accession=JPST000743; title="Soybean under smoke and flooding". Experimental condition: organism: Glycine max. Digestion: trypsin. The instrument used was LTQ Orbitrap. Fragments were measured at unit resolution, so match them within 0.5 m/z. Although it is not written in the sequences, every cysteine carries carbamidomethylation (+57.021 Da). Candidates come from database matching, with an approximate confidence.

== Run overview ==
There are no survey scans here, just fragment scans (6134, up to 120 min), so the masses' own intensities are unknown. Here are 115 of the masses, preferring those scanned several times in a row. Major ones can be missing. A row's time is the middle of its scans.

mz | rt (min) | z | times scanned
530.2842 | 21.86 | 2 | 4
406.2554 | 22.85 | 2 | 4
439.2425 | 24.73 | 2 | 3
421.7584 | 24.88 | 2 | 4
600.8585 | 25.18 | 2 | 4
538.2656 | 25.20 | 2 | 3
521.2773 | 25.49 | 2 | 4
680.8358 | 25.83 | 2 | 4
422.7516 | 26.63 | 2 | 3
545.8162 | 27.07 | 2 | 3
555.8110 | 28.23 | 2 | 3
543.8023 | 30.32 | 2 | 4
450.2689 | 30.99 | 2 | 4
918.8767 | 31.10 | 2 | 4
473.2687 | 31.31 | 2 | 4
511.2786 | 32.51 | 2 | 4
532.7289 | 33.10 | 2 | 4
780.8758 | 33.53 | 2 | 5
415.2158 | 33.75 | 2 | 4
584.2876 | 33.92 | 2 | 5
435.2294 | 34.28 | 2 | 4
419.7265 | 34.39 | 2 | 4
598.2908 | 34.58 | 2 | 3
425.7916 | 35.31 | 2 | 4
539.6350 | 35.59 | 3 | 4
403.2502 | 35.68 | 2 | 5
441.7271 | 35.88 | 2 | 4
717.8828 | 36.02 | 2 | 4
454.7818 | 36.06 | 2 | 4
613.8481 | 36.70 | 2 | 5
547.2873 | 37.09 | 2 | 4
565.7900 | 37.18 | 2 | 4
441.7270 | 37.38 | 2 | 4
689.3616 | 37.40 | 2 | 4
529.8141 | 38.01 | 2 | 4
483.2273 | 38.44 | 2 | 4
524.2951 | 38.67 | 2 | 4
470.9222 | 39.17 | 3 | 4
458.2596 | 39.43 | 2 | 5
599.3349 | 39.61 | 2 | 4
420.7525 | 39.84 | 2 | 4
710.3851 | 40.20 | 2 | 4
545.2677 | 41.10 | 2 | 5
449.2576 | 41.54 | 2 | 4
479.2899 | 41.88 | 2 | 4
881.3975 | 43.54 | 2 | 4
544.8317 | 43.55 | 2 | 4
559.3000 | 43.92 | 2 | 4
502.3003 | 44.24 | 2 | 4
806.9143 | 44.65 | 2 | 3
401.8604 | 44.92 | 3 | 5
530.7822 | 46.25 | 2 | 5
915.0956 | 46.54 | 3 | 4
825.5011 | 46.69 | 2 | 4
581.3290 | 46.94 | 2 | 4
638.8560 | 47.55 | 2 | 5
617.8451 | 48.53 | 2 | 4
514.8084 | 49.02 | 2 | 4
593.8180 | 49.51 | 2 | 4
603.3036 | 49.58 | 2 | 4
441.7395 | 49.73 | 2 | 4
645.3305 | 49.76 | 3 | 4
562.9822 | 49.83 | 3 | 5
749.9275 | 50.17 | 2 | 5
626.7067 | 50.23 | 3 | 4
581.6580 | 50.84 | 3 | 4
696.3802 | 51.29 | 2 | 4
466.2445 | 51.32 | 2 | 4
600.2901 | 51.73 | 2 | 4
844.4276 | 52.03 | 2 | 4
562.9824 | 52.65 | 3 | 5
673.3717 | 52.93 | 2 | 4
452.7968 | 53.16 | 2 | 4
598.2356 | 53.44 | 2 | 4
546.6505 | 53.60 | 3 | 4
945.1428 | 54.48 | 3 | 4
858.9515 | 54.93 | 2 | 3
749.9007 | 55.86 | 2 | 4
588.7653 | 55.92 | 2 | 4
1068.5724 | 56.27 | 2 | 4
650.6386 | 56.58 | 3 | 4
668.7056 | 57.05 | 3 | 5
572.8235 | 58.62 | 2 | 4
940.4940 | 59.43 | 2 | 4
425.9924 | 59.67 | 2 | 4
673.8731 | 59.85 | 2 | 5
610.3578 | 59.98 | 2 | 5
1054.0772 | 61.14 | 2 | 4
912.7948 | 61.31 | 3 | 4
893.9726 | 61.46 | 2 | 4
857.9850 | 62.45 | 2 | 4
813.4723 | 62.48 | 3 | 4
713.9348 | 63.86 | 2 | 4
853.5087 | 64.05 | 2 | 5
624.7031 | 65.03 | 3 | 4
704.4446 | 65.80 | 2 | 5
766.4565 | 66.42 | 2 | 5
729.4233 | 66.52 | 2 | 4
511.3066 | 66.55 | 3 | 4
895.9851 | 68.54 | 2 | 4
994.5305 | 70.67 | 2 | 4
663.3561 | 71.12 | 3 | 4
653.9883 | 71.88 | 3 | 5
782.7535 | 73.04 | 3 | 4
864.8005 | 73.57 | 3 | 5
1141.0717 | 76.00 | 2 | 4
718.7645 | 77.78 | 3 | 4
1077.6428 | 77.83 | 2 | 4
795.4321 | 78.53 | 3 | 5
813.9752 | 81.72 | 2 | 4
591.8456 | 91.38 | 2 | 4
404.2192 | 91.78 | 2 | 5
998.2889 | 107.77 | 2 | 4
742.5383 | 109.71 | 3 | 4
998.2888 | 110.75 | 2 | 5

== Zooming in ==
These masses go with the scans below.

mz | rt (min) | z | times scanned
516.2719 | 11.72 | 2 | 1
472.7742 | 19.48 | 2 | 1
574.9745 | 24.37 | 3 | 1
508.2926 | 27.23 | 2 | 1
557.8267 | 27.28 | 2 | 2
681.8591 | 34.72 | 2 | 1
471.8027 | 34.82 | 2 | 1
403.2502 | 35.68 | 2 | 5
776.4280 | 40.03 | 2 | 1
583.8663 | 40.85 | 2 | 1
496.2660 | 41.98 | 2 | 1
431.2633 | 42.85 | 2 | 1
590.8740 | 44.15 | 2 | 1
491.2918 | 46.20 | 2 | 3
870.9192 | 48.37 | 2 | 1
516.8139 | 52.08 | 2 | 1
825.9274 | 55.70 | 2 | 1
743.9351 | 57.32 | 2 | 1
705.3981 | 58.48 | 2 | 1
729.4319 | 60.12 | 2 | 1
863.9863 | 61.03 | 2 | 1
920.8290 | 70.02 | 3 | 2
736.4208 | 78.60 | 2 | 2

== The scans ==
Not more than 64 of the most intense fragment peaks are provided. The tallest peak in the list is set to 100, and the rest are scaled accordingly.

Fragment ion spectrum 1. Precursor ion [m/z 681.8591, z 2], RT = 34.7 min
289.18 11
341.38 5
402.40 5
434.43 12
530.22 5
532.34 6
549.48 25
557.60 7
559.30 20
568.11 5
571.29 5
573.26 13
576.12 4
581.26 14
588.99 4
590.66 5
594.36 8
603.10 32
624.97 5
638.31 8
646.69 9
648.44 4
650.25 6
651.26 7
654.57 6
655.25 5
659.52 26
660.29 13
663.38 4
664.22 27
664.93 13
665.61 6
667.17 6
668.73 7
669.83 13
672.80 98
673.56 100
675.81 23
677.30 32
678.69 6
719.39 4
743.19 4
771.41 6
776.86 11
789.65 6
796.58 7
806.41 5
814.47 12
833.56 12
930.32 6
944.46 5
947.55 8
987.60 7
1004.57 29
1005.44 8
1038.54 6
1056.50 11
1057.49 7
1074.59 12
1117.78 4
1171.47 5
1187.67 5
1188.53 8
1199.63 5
Identified fragments: y2 at 289.18, y3 at 402.40, y4 at 549.48, y5 at 677.30, y7 at 833.56, y8 at 947.55, y9 at 1004.57, y10 at 1117.78, y11++ at 603.10, b6 at 530.22, b9 at 814.47, b11 at 1074.59, b12 at 1188.53, y4-NH3 at 532.34, y5-H2O at 659.52, y9-NH3 at 987.60, y11-NH3 at 1187.67, b4-H2O at 341.38, b9-H2O at 796.58, b10-NH3 at 944.46, b11-H2O at 1056.50, b12-NH3 at 1171.47, y10++ or a7 at 559.30, precursor-H2O++ at 672.80, y9 13C at 1005.44
Best candidate: SASIGNGVQFLNR, probability 99%

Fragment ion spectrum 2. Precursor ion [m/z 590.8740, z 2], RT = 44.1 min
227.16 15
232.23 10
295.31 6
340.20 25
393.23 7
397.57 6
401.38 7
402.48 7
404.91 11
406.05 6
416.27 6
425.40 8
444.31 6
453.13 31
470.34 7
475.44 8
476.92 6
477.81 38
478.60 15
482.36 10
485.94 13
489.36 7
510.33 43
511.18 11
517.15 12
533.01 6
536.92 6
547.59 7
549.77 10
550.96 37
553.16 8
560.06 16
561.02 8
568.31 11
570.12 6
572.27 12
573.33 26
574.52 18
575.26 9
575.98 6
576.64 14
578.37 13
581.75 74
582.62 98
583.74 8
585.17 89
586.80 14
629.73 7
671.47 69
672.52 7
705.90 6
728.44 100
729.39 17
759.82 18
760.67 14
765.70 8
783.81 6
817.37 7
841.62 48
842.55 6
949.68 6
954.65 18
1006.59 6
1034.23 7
Identified fragments: y2 at 232.23, y4 at 416.27, y7 at 671.47, y8 at 728.44, y9 at 841.62, y10 at 954.65, y10++ at 477.81, b2 at 227.16, b3 at 340.20, b4 at 453.13, b5 at 510.33, b8 at 765.70, b10 at 949.68, b11 at 1006.59, a4 at 425.40, a5 at 482.36, precursor-H2O++ at 581.75, b5 13C at 511.18, y7 13C at 672.52, y8 13C at 729.39, y9 13C at 842.55
Best candidate: ILILGPTGAIGR, probability 99%

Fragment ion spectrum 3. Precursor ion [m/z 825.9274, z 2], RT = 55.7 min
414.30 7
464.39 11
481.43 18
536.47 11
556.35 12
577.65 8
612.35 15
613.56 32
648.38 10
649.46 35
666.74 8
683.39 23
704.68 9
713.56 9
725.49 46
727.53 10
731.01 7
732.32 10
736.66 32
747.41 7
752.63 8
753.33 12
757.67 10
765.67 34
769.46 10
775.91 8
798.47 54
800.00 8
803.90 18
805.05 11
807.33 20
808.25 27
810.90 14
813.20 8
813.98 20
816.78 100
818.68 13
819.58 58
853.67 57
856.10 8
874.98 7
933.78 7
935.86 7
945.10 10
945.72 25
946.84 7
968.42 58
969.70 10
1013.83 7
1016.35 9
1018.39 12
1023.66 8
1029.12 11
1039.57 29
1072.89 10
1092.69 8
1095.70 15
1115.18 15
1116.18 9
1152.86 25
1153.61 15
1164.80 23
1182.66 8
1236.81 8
Identified fragments: y4 at 556.35, y7 at 853.67, y8 at 968.42, y9 at 1039.57, y10 at 1152.86, y13++ at 725.49, b6 at 612.35, b7 at 683.39, b8 at 798.47, b11 at 1095.70, b12 at 1182.66, b5-H2O at 481.43, precursor-H2O++ at 816.78
Best candidate: SNPSLLADPSLSFFR, probability 99%

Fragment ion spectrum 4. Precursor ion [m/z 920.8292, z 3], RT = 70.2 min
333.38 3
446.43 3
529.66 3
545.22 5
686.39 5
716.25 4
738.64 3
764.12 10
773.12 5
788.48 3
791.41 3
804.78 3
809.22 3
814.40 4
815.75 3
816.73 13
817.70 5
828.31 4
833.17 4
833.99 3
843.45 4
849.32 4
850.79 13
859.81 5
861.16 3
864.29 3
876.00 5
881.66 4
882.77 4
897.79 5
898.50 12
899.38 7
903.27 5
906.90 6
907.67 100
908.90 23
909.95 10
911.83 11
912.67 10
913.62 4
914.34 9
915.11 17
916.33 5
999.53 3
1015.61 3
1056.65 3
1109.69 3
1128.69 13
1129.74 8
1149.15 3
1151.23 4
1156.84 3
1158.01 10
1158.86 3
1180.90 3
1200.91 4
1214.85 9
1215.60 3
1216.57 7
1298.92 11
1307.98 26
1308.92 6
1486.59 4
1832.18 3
Identified fragments: y3 at 446.43, y4 at 545.22, y11 at 1216.57, y16++ at 881.66, b9 at 999.53, b10 at 1128.69, b23++ at 1214.85, b24++ at 1307.98, y7-H2O at 814.40, b14-H2O++ at 764.12, b16-H2O++ at 850.79, b17-H2O++ at 907.67, b22-H2O++ at 1149.15, b24-H2O++ at 1298.92, b15++ or y15++ at 816.73, precursor-H2O+++ at 915.11
Best candidate: IVSEQTDILEPFTASSLPSSLVLWK, probability 90%

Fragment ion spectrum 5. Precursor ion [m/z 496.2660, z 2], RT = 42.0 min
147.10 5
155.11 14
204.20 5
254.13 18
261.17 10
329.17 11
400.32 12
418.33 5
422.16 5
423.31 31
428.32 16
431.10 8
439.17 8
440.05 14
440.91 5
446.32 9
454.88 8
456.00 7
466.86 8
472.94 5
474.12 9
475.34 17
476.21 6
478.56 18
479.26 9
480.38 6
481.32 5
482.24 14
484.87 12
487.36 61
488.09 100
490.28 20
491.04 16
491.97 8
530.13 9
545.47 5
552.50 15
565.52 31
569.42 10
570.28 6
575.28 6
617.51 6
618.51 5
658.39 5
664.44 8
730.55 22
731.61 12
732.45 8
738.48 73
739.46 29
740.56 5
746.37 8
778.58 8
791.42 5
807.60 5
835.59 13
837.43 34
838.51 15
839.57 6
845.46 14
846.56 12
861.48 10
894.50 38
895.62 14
Identified fragments: y1 at 147.10, y3 at 423.31, y5 at 738.48, y6 at 837.43, y7 at 894.50, b2 at 155.11, b3 at 254.13, b5 at 569.42, b7 at 845.46, b4-H2O at 422.16, precursor-H2O++ at 487.36, precursor-NH3++ at 488.09, y5 13C at 739.46, y6 13C at 838.51, y7 13C at 895.62
Best candidate: PGVWEYLK, probability 99%

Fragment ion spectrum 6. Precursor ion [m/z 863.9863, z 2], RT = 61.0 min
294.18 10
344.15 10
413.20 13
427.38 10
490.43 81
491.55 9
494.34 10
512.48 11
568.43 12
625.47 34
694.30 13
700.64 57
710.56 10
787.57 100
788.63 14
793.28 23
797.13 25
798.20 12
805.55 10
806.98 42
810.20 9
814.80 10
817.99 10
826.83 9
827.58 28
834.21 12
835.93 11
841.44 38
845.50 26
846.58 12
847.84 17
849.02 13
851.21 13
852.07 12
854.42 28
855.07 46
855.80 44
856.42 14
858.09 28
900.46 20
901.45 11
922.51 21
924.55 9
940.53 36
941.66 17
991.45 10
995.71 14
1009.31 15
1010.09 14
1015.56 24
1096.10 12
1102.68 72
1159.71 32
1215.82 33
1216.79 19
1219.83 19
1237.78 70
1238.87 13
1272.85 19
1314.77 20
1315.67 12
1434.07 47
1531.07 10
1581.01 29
Identified fragments: y2 at 294.18, y4 at 490.43, y6 at 700.64, y7 at 787.57, y8 at 900.46, y9 at 1015.56, y10 at 1102.68, y11 at 1215.82, y12 at 1314.77, y14 at 1531.07, y15++ at 814.80, b4 at 413.20, b5 at 512.48, b6 at 625.47, b8 at 827.58, b9 at 940.53, b12 at 1237.78, b14 at 1434.07, b15 at 1581.01, b5-H2O at 494.34, b7-H2O at 694.30, b9-H2O at 922.51, b12-H2O at 1219.83, precursor-H2O++ at 855.07, y4 13C at 491.55, y7 13C at 788.63, y8 13C at 901.45, b9 13C at 941.66, y11 13C at 1216.79, b12 13C at 1238.87, y12 13C at 1315.67
Best candidate: VPTDVLSDISPIPVFK, probability 99%

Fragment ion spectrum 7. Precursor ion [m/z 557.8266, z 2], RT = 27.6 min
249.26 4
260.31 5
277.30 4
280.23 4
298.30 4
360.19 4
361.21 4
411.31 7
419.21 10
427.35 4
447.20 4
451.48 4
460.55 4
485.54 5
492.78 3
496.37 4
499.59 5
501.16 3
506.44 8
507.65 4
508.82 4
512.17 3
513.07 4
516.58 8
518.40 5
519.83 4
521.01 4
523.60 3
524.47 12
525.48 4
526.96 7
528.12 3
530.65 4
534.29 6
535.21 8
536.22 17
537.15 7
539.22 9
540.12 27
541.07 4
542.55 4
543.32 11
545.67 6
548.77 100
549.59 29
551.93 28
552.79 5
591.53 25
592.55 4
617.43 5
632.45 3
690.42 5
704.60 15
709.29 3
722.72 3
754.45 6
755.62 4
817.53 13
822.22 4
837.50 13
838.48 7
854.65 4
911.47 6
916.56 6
Identified fragments: y4 at 360.19, y5 at 447.20, y6 at 534.29, y7 at 591.53, y8 at 704.60, y9 at 817.53, y10 at 916.56, b3 at 298.30, b4 at 411.31, b5 at 524.47, b10 at 911.47, b3-H2O at 280.23, b5-H2O at 506.44, a5 at 496.37, precursor-H2O++ at 548.77, b5 13C at 525.48, y7 13C at 592.55
Best candidate: PTVLIGSSGVGK, probability 99%

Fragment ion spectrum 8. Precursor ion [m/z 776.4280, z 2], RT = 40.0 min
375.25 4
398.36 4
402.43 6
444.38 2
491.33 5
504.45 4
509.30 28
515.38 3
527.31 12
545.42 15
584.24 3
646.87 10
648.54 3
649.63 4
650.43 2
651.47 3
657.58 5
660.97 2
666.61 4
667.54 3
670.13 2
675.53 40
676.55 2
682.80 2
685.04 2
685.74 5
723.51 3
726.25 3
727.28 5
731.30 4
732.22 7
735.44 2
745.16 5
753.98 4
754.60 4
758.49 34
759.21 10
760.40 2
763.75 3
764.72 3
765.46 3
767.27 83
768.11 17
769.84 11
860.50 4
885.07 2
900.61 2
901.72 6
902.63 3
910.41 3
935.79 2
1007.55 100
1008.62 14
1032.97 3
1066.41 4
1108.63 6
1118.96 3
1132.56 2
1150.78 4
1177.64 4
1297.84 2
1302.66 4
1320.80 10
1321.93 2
Identified fragments: y4 at 402.43, y5 at 515.38, y7 at 685.74, y10 at 1007.55, y10++ at 504.45, y11 at 1108.63, y13++ at 646.87, y14++ at 675.53, b5 at 444.38, b6 at 545.42, b12 at 1150.78, b14 at 1320.80, b6-H2O at 527.31, b12-H2O at 1132.56, precursor-H2O++ at 767.27, y10 13C at 1008.62, b14 13C at 1321.93
Best candidate: TTGPSTPPQGLLGLGR, probability 99%

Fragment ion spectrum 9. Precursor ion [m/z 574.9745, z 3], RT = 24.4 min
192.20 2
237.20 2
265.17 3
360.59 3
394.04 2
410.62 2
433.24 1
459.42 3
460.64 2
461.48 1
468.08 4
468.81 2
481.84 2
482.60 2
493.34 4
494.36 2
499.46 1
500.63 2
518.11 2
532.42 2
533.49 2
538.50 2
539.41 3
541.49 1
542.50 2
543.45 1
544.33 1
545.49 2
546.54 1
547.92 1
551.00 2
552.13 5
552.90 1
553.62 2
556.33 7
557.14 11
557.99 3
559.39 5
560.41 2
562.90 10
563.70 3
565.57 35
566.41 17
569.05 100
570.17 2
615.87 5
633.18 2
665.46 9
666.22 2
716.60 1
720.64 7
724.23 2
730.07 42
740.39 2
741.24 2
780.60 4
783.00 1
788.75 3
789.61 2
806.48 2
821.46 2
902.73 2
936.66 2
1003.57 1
Identified fragments: y5 at 459.42, y9++ at 468.08, y11++ at 552.13, y12++ at 615.87, y13++ at 665.46, y14++ at 730.07, b2 at 265.17, b4 at 493.34, b10++ at 559.39, a2 at 237.20, precursor-H2O+++ at 569.05
Best candidate: YTEVKPALTNM[Oxidation]VAAAK, probability 99%

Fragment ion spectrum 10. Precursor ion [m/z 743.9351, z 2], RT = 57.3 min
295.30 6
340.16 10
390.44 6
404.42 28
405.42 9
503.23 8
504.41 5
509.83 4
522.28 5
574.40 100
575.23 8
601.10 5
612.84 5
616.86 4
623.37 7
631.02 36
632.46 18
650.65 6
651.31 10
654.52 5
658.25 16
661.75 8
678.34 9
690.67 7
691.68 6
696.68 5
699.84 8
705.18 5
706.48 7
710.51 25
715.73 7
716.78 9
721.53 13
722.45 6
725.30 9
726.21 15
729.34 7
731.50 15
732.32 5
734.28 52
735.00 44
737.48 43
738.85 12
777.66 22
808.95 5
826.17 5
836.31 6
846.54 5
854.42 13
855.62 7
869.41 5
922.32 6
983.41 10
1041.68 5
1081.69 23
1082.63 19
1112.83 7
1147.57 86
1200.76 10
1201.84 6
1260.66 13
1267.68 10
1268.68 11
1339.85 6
Identified fragments: y5 at 522.28, y6 at 623.37, y7 at 710.51, y11 at 1147.57, y11++ at 574.40, y12 at 1260.66, y12++ at 631.02, b3 at 340.16, b6 at 678.34, b7 at 777.66, b10 at 1112.83, b8-H2O at 846.54, precursor-H2O++ at 735.00
Best candidate: LLLPQIVSTFGGNK, probability 50% / LLLPQLVSTFGGNK, probability 50%
Mass alone cannot separate the I and L versions.

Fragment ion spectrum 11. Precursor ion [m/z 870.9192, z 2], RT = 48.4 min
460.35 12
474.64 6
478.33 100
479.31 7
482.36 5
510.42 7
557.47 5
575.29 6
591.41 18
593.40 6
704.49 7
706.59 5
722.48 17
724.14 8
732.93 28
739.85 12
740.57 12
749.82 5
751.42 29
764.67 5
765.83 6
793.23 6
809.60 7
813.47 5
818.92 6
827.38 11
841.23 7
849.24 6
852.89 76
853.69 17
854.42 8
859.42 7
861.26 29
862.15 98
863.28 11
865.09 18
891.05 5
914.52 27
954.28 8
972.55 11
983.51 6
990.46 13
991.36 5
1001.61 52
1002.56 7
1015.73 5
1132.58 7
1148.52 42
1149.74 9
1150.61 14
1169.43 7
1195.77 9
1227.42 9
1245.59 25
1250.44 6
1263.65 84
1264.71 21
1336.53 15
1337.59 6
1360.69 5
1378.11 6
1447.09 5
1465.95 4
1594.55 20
Identified fragments: y4 at 478.33, y5 at 591.41, y6 at 751.42, y7 at 914.52, y8 at 1001.61, y9 at 1148.52, y11 at 1336.53, y12++ at 732.93, b5 at 593.40, b6 at 740.57, b7 at 827.38, b8 at 990.46, b9 at 1150.61, b10 at 1263.65, b11 at 1360.69, b13 at 1594.55, y4-H2O at 460.35, y8-H2O at 983.51, b5-H2O at 575.29, b6-H2O at 722.48, b7-H2O at 809.60, b8-H2O at 972.55, b9-H2O at 1132.58, b10-H2O at 1245.59, precursor-H2O++ at 862.15, y4 13C at 479.31, b8 13C at 991.36, y8 13C at 1002.56, b10 13C at 1264.71, y11 13C at 1337.59
Best candidate: LYQSTFSYCLPSFK, probability 99%

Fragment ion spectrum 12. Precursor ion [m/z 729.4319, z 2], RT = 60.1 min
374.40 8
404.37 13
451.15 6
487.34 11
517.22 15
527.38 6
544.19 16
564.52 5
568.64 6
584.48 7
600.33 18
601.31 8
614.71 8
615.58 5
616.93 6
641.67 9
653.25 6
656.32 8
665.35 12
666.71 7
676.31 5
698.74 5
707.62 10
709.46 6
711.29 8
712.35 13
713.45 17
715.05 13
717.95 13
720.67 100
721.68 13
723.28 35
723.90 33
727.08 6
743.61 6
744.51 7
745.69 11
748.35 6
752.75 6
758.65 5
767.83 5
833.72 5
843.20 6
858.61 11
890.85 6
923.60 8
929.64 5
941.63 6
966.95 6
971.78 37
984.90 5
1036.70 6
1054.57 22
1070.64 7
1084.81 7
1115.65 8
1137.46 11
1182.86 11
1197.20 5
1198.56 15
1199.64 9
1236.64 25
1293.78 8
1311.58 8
Identified fragments: y4 at 404.37, y5 at 517.22, y7 at 745.69, y8 at 858.61, y9 at 971.78, y10 at 1070.64, y11 at 1198.56, b5 at 487.34, b6 at 600.33, b7 at 713.45, b9 at 941.63, b10 at 1054.57, b13 at 1311.58, b9-H2O at 923.60, b10-H2O at 1036.70, b12-H2O at 1236.64, b13-H2O at 1293.78, precursor-H2O++ at 720.67, b6 13C at 601.31, y11 13C at 1199.64
Best candidate: TSAQVILDLITVGK, probability 99%

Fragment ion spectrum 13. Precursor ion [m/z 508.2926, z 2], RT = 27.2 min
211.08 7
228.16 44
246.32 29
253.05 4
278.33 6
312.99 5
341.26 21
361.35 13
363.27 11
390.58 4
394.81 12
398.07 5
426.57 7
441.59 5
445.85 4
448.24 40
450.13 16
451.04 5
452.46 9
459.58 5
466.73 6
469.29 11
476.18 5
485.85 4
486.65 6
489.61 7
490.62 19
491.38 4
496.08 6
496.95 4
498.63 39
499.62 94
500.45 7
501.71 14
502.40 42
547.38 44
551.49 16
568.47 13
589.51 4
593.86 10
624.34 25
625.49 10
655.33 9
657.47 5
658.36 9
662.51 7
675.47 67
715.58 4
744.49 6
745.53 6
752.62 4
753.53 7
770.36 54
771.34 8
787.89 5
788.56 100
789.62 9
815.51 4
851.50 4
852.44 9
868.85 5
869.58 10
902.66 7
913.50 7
Identified fragments: y2 at 246.32, y3 at 361.35, y4 at 448.24, y5 at 547.38, y6 at 675.47, y7 at 788.56, y7++ at 394.81, y8 at 902.66, b2 at 228.16, b3 at 341.26, b4 at 469.29, b5 at 568.47, b6 at 655.33, b7 at 770.36, b8 at 869.58, y6-H2O at 657.47, y6-NH3 at 658.36, b5-NH3 at 551.49, b7-NH3 at 753.53, b8-H2O at 851.50, b8-NH3 at 852.44, precursor-H2O++ at 499.62, b7 13C at 771.34, y7 13C at 789.62
Best candidate: LNIQVSDVK, probability 99%

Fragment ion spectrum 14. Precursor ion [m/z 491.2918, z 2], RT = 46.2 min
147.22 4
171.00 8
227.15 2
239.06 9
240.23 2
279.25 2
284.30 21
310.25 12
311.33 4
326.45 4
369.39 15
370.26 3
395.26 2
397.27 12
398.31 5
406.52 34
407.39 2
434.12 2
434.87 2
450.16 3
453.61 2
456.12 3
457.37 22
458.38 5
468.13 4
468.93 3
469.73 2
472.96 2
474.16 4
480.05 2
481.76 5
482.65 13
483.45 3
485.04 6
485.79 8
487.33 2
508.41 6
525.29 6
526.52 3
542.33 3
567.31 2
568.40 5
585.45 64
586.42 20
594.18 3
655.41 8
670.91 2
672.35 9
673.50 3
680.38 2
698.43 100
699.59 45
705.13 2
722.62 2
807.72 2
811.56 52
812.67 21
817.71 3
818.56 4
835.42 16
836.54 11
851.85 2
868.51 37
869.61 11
Identified fragments: y1 at 147.22, y2 at 310.25, y3 at 457.37, y4 at 585.45, y5 at 698.43, y6 at 811.56, y6++ at 406.52, y7 at 868.51, b2 at 171.00, b3 at 284.30, b4 at 397.27, b5 at 525.29, b6 at 672.35, b7 at 835.42, y4-NH3 at 568.40, b5-NH3 at 508.41, b6-NH3 at 655.41, b7-NH3 at 818.56, a4 at 369.39, precursor-H2O++ at 482.65, y3 13C at 458.38, y4 13C at 586.42, b6 13C at 673.50, y5 13C at 699.59, y6 13C at 812.67, b7 13C at 836.54, y7 13C at 869.61
Best candidate: LGILQFYK, probability 99%

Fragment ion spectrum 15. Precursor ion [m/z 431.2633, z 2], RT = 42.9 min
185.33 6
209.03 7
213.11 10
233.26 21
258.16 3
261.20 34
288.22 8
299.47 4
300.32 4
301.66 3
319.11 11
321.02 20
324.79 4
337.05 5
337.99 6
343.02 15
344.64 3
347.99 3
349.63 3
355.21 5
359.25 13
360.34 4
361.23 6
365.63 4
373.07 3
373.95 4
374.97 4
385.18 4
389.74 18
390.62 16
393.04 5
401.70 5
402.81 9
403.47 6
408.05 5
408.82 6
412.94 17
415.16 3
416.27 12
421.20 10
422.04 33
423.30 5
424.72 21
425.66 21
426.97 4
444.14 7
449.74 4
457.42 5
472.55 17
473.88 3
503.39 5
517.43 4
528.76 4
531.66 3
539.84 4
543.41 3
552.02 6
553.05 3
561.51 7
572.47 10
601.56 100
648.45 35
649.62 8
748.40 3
Identified fragments: y2 at 288.22, y3 at 359.25, y4 at 472.55, y5 at 601.56, y6 at 748.40, b2 at 261.20, b4 at 503.39, a2 at 233.26, precursor-H2O++ at 422.04, y3 13C at 360.34
Best candidate: LFEIALR, probability 60% / anything else, probability 40%

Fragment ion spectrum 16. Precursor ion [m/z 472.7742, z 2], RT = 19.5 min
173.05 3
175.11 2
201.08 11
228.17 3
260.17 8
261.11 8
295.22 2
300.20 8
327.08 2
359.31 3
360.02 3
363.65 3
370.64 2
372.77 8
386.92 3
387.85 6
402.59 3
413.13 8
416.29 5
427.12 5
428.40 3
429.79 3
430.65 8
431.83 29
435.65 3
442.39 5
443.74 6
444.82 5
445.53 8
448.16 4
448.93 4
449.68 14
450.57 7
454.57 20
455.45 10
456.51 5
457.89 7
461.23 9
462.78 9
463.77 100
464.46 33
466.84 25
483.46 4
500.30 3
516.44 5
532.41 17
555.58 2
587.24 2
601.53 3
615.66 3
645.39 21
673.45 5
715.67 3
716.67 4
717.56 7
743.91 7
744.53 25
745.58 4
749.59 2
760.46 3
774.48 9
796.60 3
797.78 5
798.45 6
Identified fragments: y5 at 532.41, y6 at 645.39, y7 at 744.53, y7++ at 372.77, b2 at 201.08, b3 at 300.20, b4 at 413.13, b5 at 500.30, b8 at 798.45, a2 at 173.05, precursor-H2O++ at 463.77, y7 13C at 745.58
Best candidate: AEVLSAVQK, probability 98%

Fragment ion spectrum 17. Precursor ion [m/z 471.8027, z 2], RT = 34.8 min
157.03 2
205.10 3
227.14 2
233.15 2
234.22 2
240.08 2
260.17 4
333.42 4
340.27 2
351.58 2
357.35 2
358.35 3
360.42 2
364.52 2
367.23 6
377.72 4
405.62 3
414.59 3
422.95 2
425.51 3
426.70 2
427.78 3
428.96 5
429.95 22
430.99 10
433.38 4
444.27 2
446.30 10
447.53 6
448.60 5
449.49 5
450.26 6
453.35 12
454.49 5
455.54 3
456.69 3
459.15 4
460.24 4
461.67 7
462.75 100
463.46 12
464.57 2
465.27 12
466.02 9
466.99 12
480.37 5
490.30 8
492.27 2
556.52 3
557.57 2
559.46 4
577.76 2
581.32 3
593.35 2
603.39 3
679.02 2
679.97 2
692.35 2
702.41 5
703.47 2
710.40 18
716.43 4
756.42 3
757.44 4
Identified fragments: y4 at 490.30, y5 at 603.39, y6 at 716.43, b2 at 227.14, b4 at 453.35, precursor-H2O++ at 462.75
Best candidate: LLILEVSR, probability 75% / anything else, probability 25%

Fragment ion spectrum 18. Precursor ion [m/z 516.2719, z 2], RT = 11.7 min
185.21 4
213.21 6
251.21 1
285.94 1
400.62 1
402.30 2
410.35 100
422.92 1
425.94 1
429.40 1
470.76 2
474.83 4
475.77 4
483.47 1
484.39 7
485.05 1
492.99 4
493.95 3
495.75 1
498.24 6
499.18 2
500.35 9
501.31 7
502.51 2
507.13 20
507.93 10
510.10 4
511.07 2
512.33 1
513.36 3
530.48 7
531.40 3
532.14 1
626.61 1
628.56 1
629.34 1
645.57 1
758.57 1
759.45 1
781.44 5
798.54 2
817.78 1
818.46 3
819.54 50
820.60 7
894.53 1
Identified fragments: none
Best candidate: no reliable match

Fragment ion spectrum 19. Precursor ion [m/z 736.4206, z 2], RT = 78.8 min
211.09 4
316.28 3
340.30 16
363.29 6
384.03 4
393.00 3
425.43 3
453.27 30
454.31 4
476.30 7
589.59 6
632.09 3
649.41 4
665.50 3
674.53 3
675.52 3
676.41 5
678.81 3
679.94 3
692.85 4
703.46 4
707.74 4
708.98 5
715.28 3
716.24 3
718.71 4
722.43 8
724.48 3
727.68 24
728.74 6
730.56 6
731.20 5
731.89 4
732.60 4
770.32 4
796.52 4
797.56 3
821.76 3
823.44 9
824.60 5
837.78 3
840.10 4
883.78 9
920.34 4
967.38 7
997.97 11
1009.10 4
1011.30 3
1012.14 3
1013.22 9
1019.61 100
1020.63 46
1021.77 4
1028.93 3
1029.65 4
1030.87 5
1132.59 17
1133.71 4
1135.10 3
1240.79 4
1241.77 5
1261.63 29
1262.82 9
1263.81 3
Identified fragments: y3 at 363.29, y4 at 476.30, y6 at 676.41, y7 at 823.44, y9 at 1019.61, y10 at 1132.59, y11 at 1261.63, b2 at 211.09, b3 at 340.30, b4 at 453.27, b6 at 649.41, b7 at 796.52, b8 at 883.78, b11 at 1240.79, a4 at 425.43, precursor-H2O++ at 727.68, b4 13C at 454.31, y7 13C at 824.60, y9 13C at 1020.63, y10 13C at 1133.71, y11 13C at 1262.82
Best candidate: PLELPVFSLLMGR, probability 99%

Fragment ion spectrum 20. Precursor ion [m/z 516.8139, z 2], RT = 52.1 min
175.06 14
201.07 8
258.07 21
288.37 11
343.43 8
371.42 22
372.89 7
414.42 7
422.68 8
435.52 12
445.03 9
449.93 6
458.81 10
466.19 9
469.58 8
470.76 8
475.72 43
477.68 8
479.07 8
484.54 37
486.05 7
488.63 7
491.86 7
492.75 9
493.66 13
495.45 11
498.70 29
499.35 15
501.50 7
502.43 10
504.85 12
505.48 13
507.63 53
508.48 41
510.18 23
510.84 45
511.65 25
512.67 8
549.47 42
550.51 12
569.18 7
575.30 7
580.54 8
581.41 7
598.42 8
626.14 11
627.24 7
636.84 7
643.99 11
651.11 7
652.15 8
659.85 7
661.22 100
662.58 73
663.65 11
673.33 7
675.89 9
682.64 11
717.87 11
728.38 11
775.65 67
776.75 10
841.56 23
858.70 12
Identified fragments: y2 at 288.37, y3 at 435.52, y4 at 549.47, y5 at 662.58, y6 at 775.65, y7++ at 445.03, b4 at 371.42, b5 at 484.54, b6 at 598.42, b8 at 858.70, b6-H2O at 580.54, b8-NH3 at 841.56, a4 at 343.43, precursor-H2O++ at 507.63, y4 13C at 550.51, y5 13C at 663.65, y6 13C at 776.75
Best candidate: SGILLNFIR, probability 99%

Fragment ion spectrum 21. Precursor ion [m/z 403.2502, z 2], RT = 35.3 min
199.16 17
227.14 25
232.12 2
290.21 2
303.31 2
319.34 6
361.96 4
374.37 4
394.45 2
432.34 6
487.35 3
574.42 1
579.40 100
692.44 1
Identified fragments: y2 at 232.12, y3 at 319.34, y4 at 432.34, y5 at 579.40, b2 at 227.14, b3 at 374.37, b4 at 487.35, b5 at 574.42, a2 at 199.16
Best candidate: IIFLSGR, probability 99%

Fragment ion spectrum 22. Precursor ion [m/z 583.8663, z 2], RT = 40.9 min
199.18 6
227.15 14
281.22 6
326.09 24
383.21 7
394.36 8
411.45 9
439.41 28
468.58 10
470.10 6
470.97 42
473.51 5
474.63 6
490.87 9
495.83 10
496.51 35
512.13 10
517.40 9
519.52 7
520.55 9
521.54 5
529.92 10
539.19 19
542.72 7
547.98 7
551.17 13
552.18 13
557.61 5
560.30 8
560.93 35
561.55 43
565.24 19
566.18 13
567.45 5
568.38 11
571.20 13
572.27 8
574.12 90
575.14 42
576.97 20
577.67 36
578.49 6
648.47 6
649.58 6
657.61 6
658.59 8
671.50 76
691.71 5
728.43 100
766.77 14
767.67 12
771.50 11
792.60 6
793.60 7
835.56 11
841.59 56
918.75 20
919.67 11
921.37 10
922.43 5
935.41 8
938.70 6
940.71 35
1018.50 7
Identified fragments: y5 at 473.51, y6 at 574.12, y7 at 671.50, y8 at 728.43, y9 at 841.59, y10 at 940.71, y10++ at 470.97, b2 at 227.15, b3 at 326.09, b4 at 439.41, b5 at 496.51, a2 at 199.18, a4 at 411.45, a5 at 468.58
Best candidate: ILVLGPTGAIGR, probability 99%

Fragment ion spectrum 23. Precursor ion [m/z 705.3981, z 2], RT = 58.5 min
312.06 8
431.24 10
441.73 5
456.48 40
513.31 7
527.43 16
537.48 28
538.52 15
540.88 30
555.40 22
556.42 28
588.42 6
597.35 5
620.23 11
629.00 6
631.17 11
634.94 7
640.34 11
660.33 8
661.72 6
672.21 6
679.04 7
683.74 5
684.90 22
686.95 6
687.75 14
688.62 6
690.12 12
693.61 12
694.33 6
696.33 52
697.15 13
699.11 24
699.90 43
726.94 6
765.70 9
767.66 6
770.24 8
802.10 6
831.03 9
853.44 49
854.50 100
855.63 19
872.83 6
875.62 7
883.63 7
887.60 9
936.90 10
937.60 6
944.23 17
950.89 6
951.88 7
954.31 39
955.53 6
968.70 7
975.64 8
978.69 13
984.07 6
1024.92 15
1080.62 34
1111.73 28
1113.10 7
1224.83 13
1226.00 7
Identified fragments: y4 at 456.48, y5 at 527.43, y6 at 640.34, y10 at 1080.62, y10++ at 540.88, y11++ at 597.35, b7 at 770.24, b8 at 883.63, b9 at 954.31, b3-H2O at 312.06, precursor-H2O++ at 696.33
Best candidate: DTLPDDLLAPVLK, probability 99%

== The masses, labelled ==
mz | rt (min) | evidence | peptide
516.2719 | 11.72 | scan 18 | unlabelled
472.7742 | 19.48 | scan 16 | AEVLSAVQK
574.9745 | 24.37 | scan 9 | YTEVKPALTNM[Oxidation]VAAAK
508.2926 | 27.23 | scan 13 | LNIQVSDVK
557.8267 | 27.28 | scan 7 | PTVLIGSSGVGK
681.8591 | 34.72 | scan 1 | SASIGNGVQFLNR
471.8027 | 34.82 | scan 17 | LLILEVSR (uncertain)
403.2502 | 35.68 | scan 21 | IIFLSGR
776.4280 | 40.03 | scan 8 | TTGPSTPPQGLLGLGR
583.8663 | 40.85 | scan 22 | ILVLGPTGAIGR
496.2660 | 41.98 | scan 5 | PGVWEYLK
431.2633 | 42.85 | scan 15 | LFEIALR (uncertain)
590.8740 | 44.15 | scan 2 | ILILGPTGAIGR
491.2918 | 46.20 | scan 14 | LGILQFYK
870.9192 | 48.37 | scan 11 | LYQSTFSYCLPSFK
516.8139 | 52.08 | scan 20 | SGILLNFIR
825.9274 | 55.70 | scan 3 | SNPSLLADPSLSFFR
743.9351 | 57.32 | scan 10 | LLLPQIVSTFGGNK (I or L uncertain)
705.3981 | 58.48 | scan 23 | DTLPDDLLAPVLK
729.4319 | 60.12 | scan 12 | TSAQVILDLITVGK
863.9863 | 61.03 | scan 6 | VPTDVLSDISPIPVFK
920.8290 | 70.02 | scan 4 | IVSEQTDILEPFTASSLPSSLVLWK
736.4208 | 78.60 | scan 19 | PLELPVFSLLMGR